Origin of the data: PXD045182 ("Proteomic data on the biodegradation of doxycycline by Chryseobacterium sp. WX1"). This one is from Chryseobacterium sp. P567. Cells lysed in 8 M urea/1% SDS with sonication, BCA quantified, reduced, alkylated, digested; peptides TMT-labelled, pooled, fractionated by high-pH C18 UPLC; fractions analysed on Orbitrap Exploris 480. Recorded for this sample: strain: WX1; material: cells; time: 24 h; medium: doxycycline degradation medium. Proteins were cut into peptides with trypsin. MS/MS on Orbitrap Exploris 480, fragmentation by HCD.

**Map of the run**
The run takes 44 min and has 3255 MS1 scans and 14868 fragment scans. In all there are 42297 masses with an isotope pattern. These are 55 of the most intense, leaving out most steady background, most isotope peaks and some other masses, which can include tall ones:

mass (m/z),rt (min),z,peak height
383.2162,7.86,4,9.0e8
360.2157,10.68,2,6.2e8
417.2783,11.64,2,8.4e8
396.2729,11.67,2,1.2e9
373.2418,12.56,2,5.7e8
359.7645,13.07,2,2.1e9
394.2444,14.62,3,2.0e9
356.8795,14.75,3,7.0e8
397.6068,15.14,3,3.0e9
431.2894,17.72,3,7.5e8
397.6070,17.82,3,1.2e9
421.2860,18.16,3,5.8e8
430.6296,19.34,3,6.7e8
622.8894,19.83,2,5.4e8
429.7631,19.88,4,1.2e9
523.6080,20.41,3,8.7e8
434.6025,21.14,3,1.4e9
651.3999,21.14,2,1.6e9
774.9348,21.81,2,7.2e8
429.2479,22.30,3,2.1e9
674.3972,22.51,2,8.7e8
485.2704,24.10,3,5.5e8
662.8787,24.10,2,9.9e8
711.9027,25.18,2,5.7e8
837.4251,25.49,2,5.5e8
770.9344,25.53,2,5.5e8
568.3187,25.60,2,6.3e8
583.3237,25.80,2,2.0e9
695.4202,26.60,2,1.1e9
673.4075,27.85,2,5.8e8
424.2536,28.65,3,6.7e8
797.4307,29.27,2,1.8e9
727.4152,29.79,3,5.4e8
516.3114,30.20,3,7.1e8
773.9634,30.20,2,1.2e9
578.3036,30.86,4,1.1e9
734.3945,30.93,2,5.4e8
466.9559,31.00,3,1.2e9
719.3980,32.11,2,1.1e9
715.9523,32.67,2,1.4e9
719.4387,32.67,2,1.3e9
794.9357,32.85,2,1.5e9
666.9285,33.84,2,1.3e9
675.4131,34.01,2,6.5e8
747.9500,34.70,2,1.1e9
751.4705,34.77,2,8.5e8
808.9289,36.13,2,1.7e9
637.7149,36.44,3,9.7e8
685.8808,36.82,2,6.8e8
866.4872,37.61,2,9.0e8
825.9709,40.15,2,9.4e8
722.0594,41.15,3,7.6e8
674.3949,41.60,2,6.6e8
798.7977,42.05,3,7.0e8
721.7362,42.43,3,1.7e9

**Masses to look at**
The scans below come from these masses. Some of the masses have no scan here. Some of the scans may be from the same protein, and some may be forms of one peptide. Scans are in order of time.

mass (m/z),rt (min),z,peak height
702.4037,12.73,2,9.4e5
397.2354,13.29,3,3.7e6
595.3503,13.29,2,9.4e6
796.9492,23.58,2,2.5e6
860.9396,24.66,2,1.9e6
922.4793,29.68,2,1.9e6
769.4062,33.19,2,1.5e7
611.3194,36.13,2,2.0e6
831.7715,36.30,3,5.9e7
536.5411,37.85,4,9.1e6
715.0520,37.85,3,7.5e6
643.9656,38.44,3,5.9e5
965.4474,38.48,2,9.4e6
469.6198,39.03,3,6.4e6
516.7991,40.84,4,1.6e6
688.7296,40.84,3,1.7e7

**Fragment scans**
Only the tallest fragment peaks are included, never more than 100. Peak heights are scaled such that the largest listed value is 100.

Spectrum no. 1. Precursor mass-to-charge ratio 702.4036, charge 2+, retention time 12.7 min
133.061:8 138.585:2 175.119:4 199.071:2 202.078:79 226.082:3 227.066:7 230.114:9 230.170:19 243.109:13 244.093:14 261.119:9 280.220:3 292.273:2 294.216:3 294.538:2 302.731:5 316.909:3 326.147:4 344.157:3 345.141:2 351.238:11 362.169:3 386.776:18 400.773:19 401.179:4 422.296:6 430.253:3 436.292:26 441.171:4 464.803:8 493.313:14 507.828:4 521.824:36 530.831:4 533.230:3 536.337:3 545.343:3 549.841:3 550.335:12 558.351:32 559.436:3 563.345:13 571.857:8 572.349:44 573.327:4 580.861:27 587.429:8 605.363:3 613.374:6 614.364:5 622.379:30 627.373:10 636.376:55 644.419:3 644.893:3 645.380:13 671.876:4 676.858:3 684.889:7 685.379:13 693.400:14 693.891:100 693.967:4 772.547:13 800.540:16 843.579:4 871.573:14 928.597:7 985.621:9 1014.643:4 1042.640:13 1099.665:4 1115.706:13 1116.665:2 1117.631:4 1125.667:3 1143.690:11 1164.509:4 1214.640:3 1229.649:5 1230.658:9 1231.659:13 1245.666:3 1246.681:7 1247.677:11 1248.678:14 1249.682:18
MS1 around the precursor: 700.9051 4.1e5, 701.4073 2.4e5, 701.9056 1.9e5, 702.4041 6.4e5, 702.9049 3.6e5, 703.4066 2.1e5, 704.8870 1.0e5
Fragment assignments:
133.061 → y1
261.119 → y2
362.169 → y3
533.230 → y6
587.429 → b1
800.540 → b3
871.573 → b4
928.597 → b5
464.803 → b5++
985.621 → b6
493.313 → b6++
1042.640 → b7
521.824 → b7++
1143.690 → b8
572.349 → b8++
636.376 → b9++
243.109 → y2-H2O
244.093 → y2-NH3
344.157 → y3-H2O
345.141 → y3-NH3
401.179 → y4-H2O
1125.667 → b8-H2O
563.345 → b8-H2O++
627.373 → b9-H2O++
559.436 → a1
772.547 → a3
843.579 → a4
1014.643 → a7
693.400 → precursor-H2O++
693.891 → precursor-NH3++
230.114 → internal-TQ
230.170 → cleaved tag
Ranking:
  [TMT6plex]-K[TMT6plex]NVAGGGTQN (confidence 99%)
From: Catalase-peroxidase (katG, A0A411DK29, Chryseobacterium indologenes)

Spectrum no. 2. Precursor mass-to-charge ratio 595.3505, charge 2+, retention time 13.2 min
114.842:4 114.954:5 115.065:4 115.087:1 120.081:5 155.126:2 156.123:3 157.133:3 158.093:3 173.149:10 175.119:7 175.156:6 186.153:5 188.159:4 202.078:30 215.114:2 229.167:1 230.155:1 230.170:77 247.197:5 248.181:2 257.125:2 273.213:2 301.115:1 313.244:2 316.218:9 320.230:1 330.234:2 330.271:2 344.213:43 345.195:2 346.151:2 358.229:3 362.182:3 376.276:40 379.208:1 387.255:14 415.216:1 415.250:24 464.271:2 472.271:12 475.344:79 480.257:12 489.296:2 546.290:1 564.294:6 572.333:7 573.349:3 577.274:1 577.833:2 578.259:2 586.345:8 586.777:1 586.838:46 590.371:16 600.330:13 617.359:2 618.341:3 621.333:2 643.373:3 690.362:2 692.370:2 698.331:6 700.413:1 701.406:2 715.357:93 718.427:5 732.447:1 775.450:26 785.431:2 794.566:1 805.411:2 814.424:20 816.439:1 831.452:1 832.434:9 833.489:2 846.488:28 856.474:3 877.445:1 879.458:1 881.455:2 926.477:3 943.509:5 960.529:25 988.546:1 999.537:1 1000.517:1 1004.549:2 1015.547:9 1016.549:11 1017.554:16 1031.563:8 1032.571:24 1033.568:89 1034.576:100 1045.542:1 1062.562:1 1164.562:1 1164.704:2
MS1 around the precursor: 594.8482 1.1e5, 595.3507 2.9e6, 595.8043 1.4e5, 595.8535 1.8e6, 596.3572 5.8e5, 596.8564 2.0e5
Fragment assignments:
376.276 → y1
475.344 → y2
590.371 → y3
718.427 → y4
775.450 → y5
846.488 → y6
344.213 → b1
415.250 → b2
472.271 → b3
600.330 → b4
715.357 → b5
814.424 → b6
573.349 → y3-NH3
700.413 → y4-H2O
701.406 → y4-NH3
698.331 → b5-NH3
316.218 → a1
387.255 → a2
572.333 → a4
586.345 → precursor-H2O++
586.838 → precursor-NH3++
257.125 → internal-AGQ
301.115 → internal-GQD
230.170 → cleaved tag
Ranking:
  [TMT6plex]-NAGQDVK[TMT6plex] (confidence 99%)
From: Catalase-peroxidase (katG, A0A411DK29, Chryseobacterium indologenes)

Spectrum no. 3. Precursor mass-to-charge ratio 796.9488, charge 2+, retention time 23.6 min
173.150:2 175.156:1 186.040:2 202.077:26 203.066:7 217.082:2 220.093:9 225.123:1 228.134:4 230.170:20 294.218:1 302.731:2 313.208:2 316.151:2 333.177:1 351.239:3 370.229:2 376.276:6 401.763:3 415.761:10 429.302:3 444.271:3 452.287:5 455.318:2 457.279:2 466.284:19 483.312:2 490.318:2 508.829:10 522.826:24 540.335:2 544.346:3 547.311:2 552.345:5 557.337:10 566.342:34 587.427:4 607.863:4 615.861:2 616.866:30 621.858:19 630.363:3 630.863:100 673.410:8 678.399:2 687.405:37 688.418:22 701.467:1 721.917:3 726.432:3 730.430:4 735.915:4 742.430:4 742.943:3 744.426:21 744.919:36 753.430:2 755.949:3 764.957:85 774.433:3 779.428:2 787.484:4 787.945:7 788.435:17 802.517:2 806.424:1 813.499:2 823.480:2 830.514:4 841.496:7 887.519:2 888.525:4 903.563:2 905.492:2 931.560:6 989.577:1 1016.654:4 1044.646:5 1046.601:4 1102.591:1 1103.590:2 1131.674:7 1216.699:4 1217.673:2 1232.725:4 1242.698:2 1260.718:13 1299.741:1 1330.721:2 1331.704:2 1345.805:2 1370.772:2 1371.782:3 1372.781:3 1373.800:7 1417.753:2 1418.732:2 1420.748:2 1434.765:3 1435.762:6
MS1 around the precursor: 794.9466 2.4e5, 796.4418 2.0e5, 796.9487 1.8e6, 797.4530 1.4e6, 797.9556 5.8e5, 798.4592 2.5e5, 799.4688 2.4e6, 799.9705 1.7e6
Fragment assignments:
376.276 → y1
490.318 → y2
688.418 → y4
787.484 → y5
888.525 → y6
989.577 → y7
1046.601 → y8
1216.699 → y10
547.311 → b3
806.424 → b6
905.492 → b7
1103.590 → b9
370.229 → b2-CH4SO
483.312 → b3-CH4SO
540.335 → b4-CH4SO
742.430 → b6-CH4SO
841.496 → b7-CH4SO
764.957 → precursor-CH4SO++
787.945 → precursor-H2O++
788.435 → precursor-NH3++
230.170 → cleaved tag
Ranking:
  [TMT6plex]-M[Oxidation]GIGTTVPTNK[TMT6plex] (confidence 75%)
From: C1q domain-containing protein (EG352_00800, A0AAD1DU45, Chryseobacterium indologenes), if the peptide is right

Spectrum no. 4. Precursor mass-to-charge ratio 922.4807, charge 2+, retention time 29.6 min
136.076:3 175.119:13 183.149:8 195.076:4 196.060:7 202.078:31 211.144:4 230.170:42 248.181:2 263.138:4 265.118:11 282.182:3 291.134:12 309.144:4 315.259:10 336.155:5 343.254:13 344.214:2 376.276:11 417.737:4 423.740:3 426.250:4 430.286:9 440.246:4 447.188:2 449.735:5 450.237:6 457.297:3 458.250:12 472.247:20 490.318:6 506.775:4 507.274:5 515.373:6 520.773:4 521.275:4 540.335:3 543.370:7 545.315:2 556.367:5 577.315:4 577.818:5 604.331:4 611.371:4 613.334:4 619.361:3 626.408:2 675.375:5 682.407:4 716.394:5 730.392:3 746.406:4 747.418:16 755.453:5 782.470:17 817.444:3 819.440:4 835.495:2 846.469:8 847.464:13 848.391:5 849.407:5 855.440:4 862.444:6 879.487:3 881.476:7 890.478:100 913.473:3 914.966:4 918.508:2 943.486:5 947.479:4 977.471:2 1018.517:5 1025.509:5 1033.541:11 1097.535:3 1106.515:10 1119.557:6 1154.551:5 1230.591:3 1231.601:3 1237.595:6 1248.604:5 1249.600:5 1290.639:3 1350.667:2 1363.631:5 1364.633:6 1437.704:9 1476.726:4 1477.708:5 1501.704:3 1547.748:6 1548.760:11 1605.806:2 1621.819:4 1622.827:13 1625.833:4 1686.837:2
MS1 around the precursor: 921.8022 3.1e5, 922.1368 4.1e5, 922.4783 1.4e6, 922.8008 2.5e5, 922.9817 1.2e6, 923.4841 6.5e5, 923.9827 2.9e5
Fragment assignments:
376.276 → y1
490.318 → y2
619.361 → y3
747.418 → y4
862.444 → y5
1025.509 → y6
1154.551 → y7
1501.704 → y10
343.254 → b1
430.286 → b2
543.370 → b3
819.440 → b5
1097.535 → b7
730.392 → y4-NH3
1237.595 → y8-CH4SO
1350.667 → y9-CH4SO
1437.704 → y10-CH4SO
626.408 → b4-CH4SO
755.453 → b5-CH4SO
918.508 → b6-CH4SO
1033.541 → b7-CH4SO
1290.639 → b9-CH4SO
315.259 → a1
515.373 → a3
890.478 → precursor-CH4SO++
913.473 → precursor-H2O++
136.076 → imm Y
230.170 → cleaved tag
Ranking:
  [TMT6plex]-ISLM[Oxidation]EYDQENK[TMT6plex] (confidence 99%)
From: NifU family protein (EU348_05985, A0A411DK67, Chryseobacterium indologenes)

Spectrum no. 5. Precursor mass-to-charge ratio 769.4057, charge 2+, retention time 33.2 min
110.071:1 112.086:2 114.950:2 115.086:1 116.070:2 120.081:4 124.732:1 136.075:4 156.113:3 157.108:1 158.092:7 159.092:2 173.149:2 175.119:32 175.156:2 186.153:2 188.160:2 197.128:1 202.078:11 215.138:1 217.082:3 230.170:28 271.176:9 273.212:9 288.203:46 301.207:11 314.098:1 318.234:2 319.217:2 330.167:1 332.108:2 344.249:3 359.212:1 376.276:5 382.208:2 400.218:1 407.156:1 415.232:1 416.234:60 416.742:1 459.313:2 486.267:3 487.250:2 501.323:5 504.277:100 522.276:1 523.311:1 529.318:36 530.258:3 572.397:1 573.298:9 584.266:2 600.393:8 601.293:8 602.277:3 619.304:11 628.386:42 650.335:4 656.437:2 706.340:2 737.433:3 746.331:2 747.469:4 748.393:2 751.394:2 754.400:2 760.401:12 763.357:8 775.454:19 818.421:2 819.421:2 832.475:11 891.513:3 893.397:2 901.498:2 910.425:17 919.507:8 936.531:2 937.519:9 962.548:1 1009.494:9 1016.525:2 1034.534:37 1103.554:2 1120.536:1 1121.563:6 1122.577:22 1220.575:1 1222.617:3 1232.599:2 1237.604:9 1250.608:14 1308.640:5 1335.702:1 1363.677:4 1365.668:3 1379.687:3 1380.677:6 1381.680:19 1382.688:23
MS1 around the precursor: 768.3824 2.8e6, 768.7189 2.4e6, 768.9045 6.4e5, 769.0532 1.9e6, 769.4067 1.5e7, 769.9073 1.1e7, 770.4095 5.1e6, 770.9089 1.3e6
Fragment assignments:
175.119 → y1
288.203 → y2
504.277 → y4
619.304 → y5
706.340 → y6
763.357 → y7
910.425 → y8
1009.494 → y9
1122.577 → y10
1237.604 → y11
301.207 → b1
416.234 → b2
529.318 → b3
628.386 → b4
775.454 → b5
832.475 → b6
919.507 → b7
1034.534 → b8
1121.563 → b9
1250.608 → b10
157.108 → y1-H2O
158.092 → y1-NH3
271.176 → y2-NH3
400.218 → y3-NH3
486.267 → y4-H2O
487.250 → y4-NH3
601.293 → y5-H2O
602.277 → y5-NH3
746.331 → y7-NH3
893.397 → y8-NH3
1220.575 → y11-NH3
901.498 → b7-H2O
1016.525 → b8-H2O
1103.554 → b9-H2O
1232.599 → b10-H2O
273.212 → a1
501.323 → a3
600.393 → a4
891.513 → a7
1222.617 → a10
760.401 → precursor-H2O++
217.082 → internal-SE
314.098 → internal-N[Deamidated]SE-H2O
330.167 → internal-SEL
332.108 → internal-N[Deamidated]SE
407.156 → internal-FGSN[Deamidated]
112.086 → imm R-NH3
120.081 → imm F
230.170 → cleaved tag
Ranking:
  [TMT6plex]-ADLVFGSN[Deamidated]SELR (confidence 99%)
From: Catalase-peroxidase (katG, A0A411DK29, Chryseobacterium indologenes)

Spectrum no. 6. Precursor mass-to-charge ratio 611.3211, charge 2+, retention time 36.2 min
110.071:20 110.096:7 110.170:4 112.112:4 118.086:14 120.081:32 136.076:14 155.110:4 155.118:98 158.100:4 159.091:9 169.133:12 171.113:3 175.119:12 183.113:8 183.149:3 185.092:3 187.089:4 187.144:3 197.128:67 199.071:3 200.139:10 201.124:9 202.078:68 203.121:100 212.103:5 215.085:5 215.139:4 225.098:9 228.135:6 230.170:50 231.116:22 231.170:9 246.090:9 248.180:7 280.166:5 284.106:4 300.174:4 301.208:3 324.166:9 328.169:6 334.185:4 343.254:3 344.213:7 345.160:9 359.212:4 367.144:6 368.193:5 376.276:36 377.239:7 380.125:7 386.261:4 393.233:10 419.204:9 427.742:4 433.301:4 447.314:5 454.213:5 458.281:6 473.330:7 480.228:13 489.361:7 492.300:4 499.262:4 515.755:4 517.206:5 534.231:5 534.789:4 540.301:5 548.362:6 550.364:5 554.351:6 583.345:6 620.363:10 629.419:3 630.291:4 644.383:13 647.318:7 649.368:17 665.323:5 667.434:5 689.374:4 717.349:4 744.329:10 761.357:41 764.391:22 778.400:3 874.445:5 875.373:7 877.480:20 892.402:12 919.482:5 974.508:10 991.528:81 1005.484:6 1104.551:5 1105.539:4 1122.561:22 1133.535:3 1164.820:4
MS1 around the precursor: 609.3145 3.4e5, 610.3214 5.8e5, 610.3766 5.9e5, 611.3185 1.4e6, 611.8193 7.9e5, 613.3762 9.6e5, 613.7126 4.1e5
Fragment assignments:
118.086 → y1
231.170 → y2
649.368 → y5
764.391 → y6
877.480 → y7
991.528 → y8
1122.561 → y9
231.116 → b2
345.160 → b3
1104.551 → b9
1105.539 → y9-NH3
203.121 → a2
419.204 → internal-DRF
499.262 → internal-NLDR
534.231 → internal-DRFD
120.081 → imm F
Ranking:
  VMNLDRFDLV (confidence 99%)
From: Catalase-peroxidase (katG, A0A411DK29, Chryseobacterium indologenes)

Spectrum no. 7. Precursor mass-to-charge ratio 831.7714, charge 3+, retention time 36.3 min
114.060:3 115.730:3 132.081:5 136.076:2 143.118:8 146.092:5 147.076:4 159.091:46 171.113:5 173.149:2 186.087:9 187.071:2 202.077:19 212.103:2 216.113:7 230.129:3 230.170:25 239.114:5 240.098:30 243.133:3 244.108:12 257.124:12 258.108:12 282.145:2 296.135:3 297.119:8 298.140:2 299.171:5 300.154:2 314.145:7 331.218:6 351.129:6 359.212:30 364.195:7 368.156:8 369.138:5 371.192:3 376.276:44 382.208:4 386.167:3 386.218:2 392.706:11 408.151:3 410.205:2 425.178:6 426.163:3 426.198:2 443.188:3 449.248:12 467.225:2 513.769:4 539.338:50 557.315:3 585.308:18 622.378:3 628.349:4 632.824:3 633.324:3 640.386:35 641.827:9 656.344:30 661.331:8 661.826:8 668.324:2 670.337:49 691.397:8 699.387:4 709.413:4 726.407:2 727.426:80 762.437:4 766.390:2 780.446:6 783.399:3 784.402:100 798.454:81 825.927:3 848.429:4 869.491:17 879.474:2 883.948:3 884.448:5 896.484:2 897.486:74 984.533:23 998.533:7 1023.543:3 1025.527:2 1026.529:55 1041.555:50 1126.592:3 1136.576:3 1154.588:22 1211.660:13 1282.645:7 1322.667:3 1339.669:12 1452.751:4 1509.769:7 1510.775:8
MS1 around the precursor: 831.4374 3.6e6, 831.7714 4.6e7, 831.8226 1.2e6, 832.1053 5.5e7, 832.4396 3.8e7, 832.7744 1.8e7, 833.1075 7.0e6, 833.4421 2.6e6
Fragment assignments:
376.276 → y1
539.338 → y2
640.386 → y3
798.454 → y5
984.533 → y6
1041.555 → y7
1211.660 → y9
359.212 → b1
656.344 → b4
784.402 → b6
897.486 → b7
1026.529 → b8
1154.588 → b9
1282.645 → b10
1339.669 → b11
1452.751 → b12
1509.769 → b13
622.378 → y3-H2O
709.413 → y4-H2O
780.446 → y5-H2O
1023.543 → y7-H2O
766.390 → b6-H2O
879.474 → b7-H2O
1136.576 → b9-H2O
331.218 → a1
628.349 → a4
869.491 → a7
998.533 → a8
1126.592 → a9
143.118 → internal-GI-CO
171.113 → internal-GI
186.087 → internal-QG
216.113 → internal-GW-CO
240.098 → internal-EQ-H2O
243.133 → internal-IE
244.108 → internal-GW
257.124 → internal-QQ
258.108 → internal-EQ
282.145 → internal-GIE-H2O
298.140 → internal-PE[Methyl]G
299.171 → internal-QGL
300.154 → internal-GIE
314.145 → internal-QQG
368.156 → internal-EQQ-H2O
371.192 → internal-IEQ
386.167 → internal-EQQ
426.198 → internal-PE[Methyl]GAG
443.188 → internal-EQQG
136.076 → imm Y
159.091 → imm W
230.170 → cleaved tag
1510.775 → b13 M+1
Ranking:
  [TMT6plex]-EPE[Methyl]GAGIEQQGLGWASTYK[TMT6plex] (confidence 35%)
From: Catalase-peroxidase (katG, A0A411DK29, Chryseobacterium indologenes), if the peptide is right

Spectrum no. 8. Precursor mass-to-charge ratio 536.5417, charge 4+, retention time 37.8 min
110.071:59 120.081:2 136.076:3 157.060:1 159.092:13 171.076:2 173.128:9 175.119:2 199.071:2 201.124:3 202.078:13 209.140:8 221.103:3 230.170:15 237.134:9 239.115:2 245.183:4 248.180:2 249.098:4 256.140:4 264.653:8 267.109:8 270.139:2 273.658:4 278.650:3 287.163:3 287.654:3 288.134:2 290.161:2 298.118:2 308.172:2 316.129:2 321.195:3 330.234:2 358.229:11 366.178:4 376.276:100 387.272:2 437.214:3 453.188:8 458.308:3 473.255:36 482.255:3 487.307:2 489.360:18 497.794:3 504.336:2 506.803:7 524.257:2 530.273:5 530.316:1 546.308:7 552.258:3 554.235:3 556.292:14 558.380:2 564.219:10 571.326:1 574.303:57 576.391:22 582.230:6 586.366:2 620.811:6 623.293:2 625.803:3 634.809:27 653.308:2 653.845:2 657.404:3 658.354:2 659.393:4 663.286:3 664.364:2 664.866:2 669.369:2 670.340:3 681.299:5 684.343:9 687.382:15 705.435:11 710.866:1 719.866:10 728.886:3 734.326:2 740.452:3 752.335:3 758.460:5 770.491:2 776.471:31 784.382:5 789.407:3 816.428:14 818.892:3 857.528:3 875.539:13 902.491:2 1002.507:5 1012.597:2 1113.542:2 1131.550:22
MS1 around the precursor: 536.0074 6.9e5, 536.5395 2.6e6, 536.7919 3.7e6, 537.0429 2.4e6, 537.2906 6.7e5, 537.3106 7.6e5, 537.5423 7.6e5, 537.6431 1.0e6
Fragment assignments:
376.276 → y1
489.360 → y2
245.183 → y2++
576.391 → y3
705.435 → y4
776.471 → y5
875.539 → y6
1012.597 → y7
506.803 → y7++
571.326 → y8++
664.364 → y9++
728.886 → y10++
358.229 → b1
473.255 → b2
574.303 → b3
687.382 → b4
816.428 → b5
1002.507 → b6
1131.550 → b7
634.809 → b8++
684.343 → b9++
719.866 → b10++
784.382 → b11++
558.380 → y3-H2O
758.460 → y5-H2O
857.528 → y6-H2O
497.794 → y7-H2O++
556.292 → b3-H2O
1113.542 → b7-H2O
625.803 → b8-H2O++
818.892 → b12-H2O++
330.234 → a1
546.308 → a3
659.393 → a4
173.128 → internal-SL-CO
201.124 → internal-SL
209.140 → internal-HV-CO
237.134 → internal-HV
239.115 → internal-EH-CO
249.098 → internal-EH-H2O
267.109 → internal-EH
288.134 → internal-EW-CO
298.118 → internal-EW-H2O
308.172 → internal-HVA
316.129 → internal-EW
366.178 → internal-EHV
437.214 → internal-EHVA
453.188 → internal-WEH
552.258 → internal-WEHV
582.230 → internal-EWEH
110.071 → imm H
159.092 → imm W
230.170 → cleaved tag
664.866 → y9++ M+1
Ranking:
  [TMT6plex]-QDTIEWEHVAESLK[TMT6plex] (confidence 99%)
From: NifU family protein (EU348_05985, A0A411DK67, Chryseobacterium indologenes)

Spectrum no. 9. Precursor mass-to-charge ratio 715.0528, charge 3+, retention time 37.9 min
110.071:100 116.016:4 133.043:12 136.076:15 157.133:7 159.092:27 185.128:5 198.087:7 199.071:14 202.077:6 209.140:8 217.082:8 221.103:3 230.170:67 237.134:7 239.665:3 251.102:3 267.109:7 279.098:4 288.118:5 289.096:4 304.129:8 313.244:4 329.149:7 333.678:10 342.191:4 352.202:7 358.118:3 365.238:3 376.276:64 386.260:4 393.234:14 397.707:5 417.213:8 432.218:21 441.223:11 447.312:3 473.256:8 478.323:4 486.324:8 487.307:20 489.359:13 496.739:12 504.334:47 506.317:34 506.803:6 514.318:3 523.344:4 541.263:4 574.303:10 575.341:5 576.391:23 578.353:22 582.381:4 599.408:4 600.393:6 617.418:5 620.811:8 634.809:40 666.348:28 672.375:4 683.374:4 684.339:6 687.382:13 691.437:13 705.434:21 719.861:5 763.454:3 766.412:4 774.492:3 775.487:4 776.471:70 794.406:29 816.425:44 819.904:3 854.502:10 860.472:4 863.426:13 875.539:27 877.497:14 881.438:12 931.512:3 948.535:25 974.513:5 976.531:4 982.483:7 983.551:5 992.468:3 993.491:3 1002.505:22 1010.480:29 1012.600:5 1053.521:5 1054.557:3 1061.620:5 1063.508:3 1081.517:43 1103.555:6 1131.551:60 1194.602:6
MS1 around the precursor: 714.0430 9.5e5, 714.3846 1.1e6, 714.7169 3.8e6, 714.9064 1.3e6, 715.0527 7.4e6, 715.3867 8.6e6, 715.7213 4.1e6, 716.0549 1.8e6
Same neutral mass as scan 8, in a different charge state and at about the same time. The peaks in common include scan 8's y1, y2, y3, y4, y5, y6, y7 and y7++.
Fragment assignments:
376.276 → y1
489.359 → y2
576.391 → y3
705.434 → y4
776.471 → y5
875.539 → y6
1012.600 → y7
506.803 → y7++
473.256 → b2
574.303 → b3
687.382 → b4
816.425 → b5
1002.505 → b6
1131.551 → b7
634.809 → b8++
684.339 → b9++
719.861 → b10++
974.513 → a6
1103.555 → a7
199.071 → internal-DT-H2O
209.140 → internal-HV-CO
217.082 → internal-DT
237.134 → internal-HV
267.109 → internal-EH
288.118 → internal-AES
110.071 → imm H
159.092 → imm W
230.170 → cleaved tag
Ranking:
  [TMT6plex]-QDTIEWEHVAESLK[TMT6plex] (confidence 99%)
From: NifU family protein (EU348_05985, A0A411DK67, Chryseobacterium indologenes)

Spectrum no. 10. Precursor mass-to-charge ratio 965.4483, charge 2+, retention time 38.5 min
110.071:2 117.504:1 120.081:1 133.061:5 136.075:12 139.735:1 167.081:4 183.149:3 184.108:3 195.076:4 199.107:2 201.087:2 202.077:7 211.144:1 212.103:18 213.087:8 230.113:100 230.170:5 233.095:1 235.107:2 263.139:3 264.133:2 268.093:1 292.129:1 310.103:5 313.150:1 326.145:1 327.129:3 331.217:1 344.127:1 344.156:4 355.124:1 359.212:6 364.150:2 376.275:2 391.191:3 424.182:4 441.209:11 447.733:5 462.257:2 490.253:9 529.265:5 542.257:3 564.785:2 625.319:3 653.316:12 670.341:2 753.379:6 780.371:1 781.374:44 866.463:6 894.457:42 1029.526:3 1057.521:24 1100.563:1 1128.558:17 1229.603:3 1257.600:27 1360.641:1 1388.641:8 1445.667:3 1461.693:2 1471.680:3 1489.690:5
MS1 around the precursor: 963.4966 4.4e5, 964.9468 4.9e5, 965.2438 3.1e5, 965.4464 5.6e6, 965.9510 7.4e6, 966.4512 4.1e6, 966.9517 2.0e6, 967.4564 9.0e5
Fragment assignments:
133.061 → y1
230.113 → y2
344.156 → y3
441.209 → y4
542.257 → y5
359.212 → b1
490.253 → b2
653.316 → b3
781.374 → b4
894.457 → b5
1057.521 → b6
1128.558 → b7
1257.600 → b8
1388.641 → b9
1489.690 → b10
212.103 → y2-H2O
213.087 → y2-NH3
326.145 → y3-H2O
327.129 → y3-NH3
424.182 → y4-NH3
1471.680 → b10-H2O
331.217 → a1
462.257 → a2
625.319 → a3
753.379 → a4
866.463 → a5
1029.526 → a6
1100.563 → a7
1229.603 → a8
1360.641 → a9
1461.693 → a10
199.107 → internal-TP
201.087 → internal-AE
233.095 → internal-MT
235.107 → internal-YA
264.133 → internal-YQ-CO
292.129 → internal-YQ
313.150 → internal-TPN
364.150 → internal-YAE
136.075 → imm Y
230.170 → cleaved tag
Ranking:
  [TMT6plex]-EMYQIYAEMTPNPN (confidence 99%)
From: NifU family protein (EU348_05985, A0A411DK67, Chryseobacterium indologenes)

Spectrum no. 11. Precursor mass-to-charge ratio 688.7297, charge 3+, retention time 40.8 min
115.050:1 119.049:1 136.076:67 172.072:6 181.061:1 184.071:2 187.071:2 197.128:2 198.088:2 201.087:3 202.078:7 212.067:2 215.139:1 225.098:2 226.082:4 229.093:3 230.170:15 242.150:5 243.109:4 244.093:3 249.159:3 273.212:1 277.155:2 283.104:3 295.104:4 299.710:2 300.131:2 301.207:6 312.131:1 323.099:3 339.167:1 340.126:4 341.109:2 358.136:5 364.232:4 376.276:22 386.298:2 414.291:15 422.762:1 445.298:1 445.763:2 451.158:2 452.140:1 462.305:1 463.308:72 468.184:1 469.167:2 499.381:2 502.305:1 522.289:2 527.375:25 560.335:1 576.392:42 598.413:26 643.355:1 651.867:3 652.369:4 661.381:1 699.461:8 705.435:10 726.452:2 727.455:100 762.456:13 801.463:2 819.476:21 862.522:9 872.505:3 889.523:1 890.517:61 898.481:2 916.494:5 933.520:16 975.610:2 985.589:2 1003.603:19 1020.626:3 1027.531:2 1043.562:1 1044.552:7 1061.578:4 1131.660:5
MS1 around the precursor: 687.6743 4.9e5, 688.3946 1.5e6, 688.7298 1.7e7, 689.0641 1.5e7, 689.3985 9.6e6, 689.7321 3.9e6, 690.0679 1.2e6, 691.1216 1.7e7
Fragment assignments:
376.276 → y1
463.308 → y2
576.392 → y3
705.435 → y4
762.456 → y5
819.476 → y6
933.520 → y7
1061.578 → y8
301.207 → b1
414.291 → b2
527.375 → b3
598.413 → b4
727.455 → b5
890.517 → b6
1003.603 → b7
1131.660 → b8
445.298 → y2-H2O
801.463 → y6-H2O
916.494 → y7-NH3
1043.562 → y8-H2O
1044.552 → y8-NH3
522.289 → y8-H2O++
872.505 → b6-H2O
985.589 → b7-H2O
273.212 → a1
386.298 → a2
499.381 → a3
699.461 → a5
862.522 → a6
975.610 → a7
115.050 → internal-GG
172.072 → internal-NG
187.071 → internal-GE
201.087 → internal-AE
226.082 → internal-GGE-H2O
229.093 → internal-NGG
242.150 → internal-LQ
243.109 → internal-QN
244.093 → internal-GGE
249.159 → internal-YL-CO
277.155 → internal-YL
300.131 → internal-QNG
358.136 → internal-NGGE
136.076 → imm Y
230.170 → cleaved tag
Ranking:
  [TMT6plex]-ALIAEYLQNGGEISK[TMT6plex] (confidence 99%)
From: NifU family protein (EU348_05985, A0A411DK67, Chryseobacterium indologenes)

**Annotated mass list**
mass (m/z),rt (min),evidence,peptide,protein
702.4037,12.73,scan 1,[TMT6plex]-K[TMT6plex]NVAGGGTQN,katG
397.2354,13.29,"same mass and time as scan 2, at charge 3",[TMT6plex]-NAGQDVK[TMT6plex],katG
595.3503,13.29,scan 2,[TMT6plex]-NAGQDVK[TMT6plex],katG
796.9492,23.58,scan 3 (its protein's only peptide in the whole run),[TMT6plex]-M[Oxidation]GIGTTVPTNK[TMT6plex] (uncertain),"C1q domain-containing protein (A0AAD1DU45), if the peptide is right (rests on one peptide)"
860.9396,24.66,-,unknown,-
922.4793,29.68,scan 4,[TMT6plex]-ISLM[Oxidation]EYDQENK[TMT6plex],NifU family protein (A0A411DK67)
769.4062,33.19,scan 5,[TMT6plex]-ADLVFGSN[Deamidated]SELR,katG
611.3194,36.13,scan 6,VMNLDRFDLV,katG
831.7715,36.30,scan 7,[TMT6plex]-EPE[Methyl]GAGIEQQGLGWASTYK[TMT6plex] (only a guess),"katG, if the peptide is right"
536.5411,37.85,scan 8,[TMT6plex]-QDTIEWEHVAESLK[TMT6plex],NifU family protein (A0A411DK67)
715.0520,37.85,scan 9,[TMT6plex]-QDTIEWEHVAESLK[TMT6plex],NifU family protein (A0A411DK67)
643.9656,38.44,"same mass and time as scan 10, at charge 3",[TMT6plex]-EMYQIYAEMTPNPN,NifU family protein (A0A411DK67)
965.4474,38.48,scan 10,[TMT6plex]-EMYQIYAEMTPNPN,NifU family protein (A0A411DK67)
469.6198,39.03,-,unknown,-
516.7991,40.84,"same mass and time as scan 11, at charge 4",[TMT6plex]-ALIAEYLQNGGEISK[TMT6plex],NifU family protein (A0A411DK67)
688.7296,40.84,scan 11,[TMT6plex]-ALIAEYLQNGGEISK[TMT6plex],NifU family protein (A0A411DK67)

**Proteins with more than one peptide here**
- Scans 1, 2, 5 and 6: 4 peptides of Catalase-peroxidase (katG, A0A411DK29, Chryseobacterium indologenes). These scans cover residues 20-29, 576-582, 713-724 and 750-759 of its 759 residues. Scan 7 may belong here too.
- Scans 4, 8, 9, 10 and 11: 4 peptides of NifU family protein (EU348_05985, A0A411DK67, Chryseobacterium indologenes). These scans cover residues 66-79, 99-112, 180-194 and 238-248 of its 292 residues.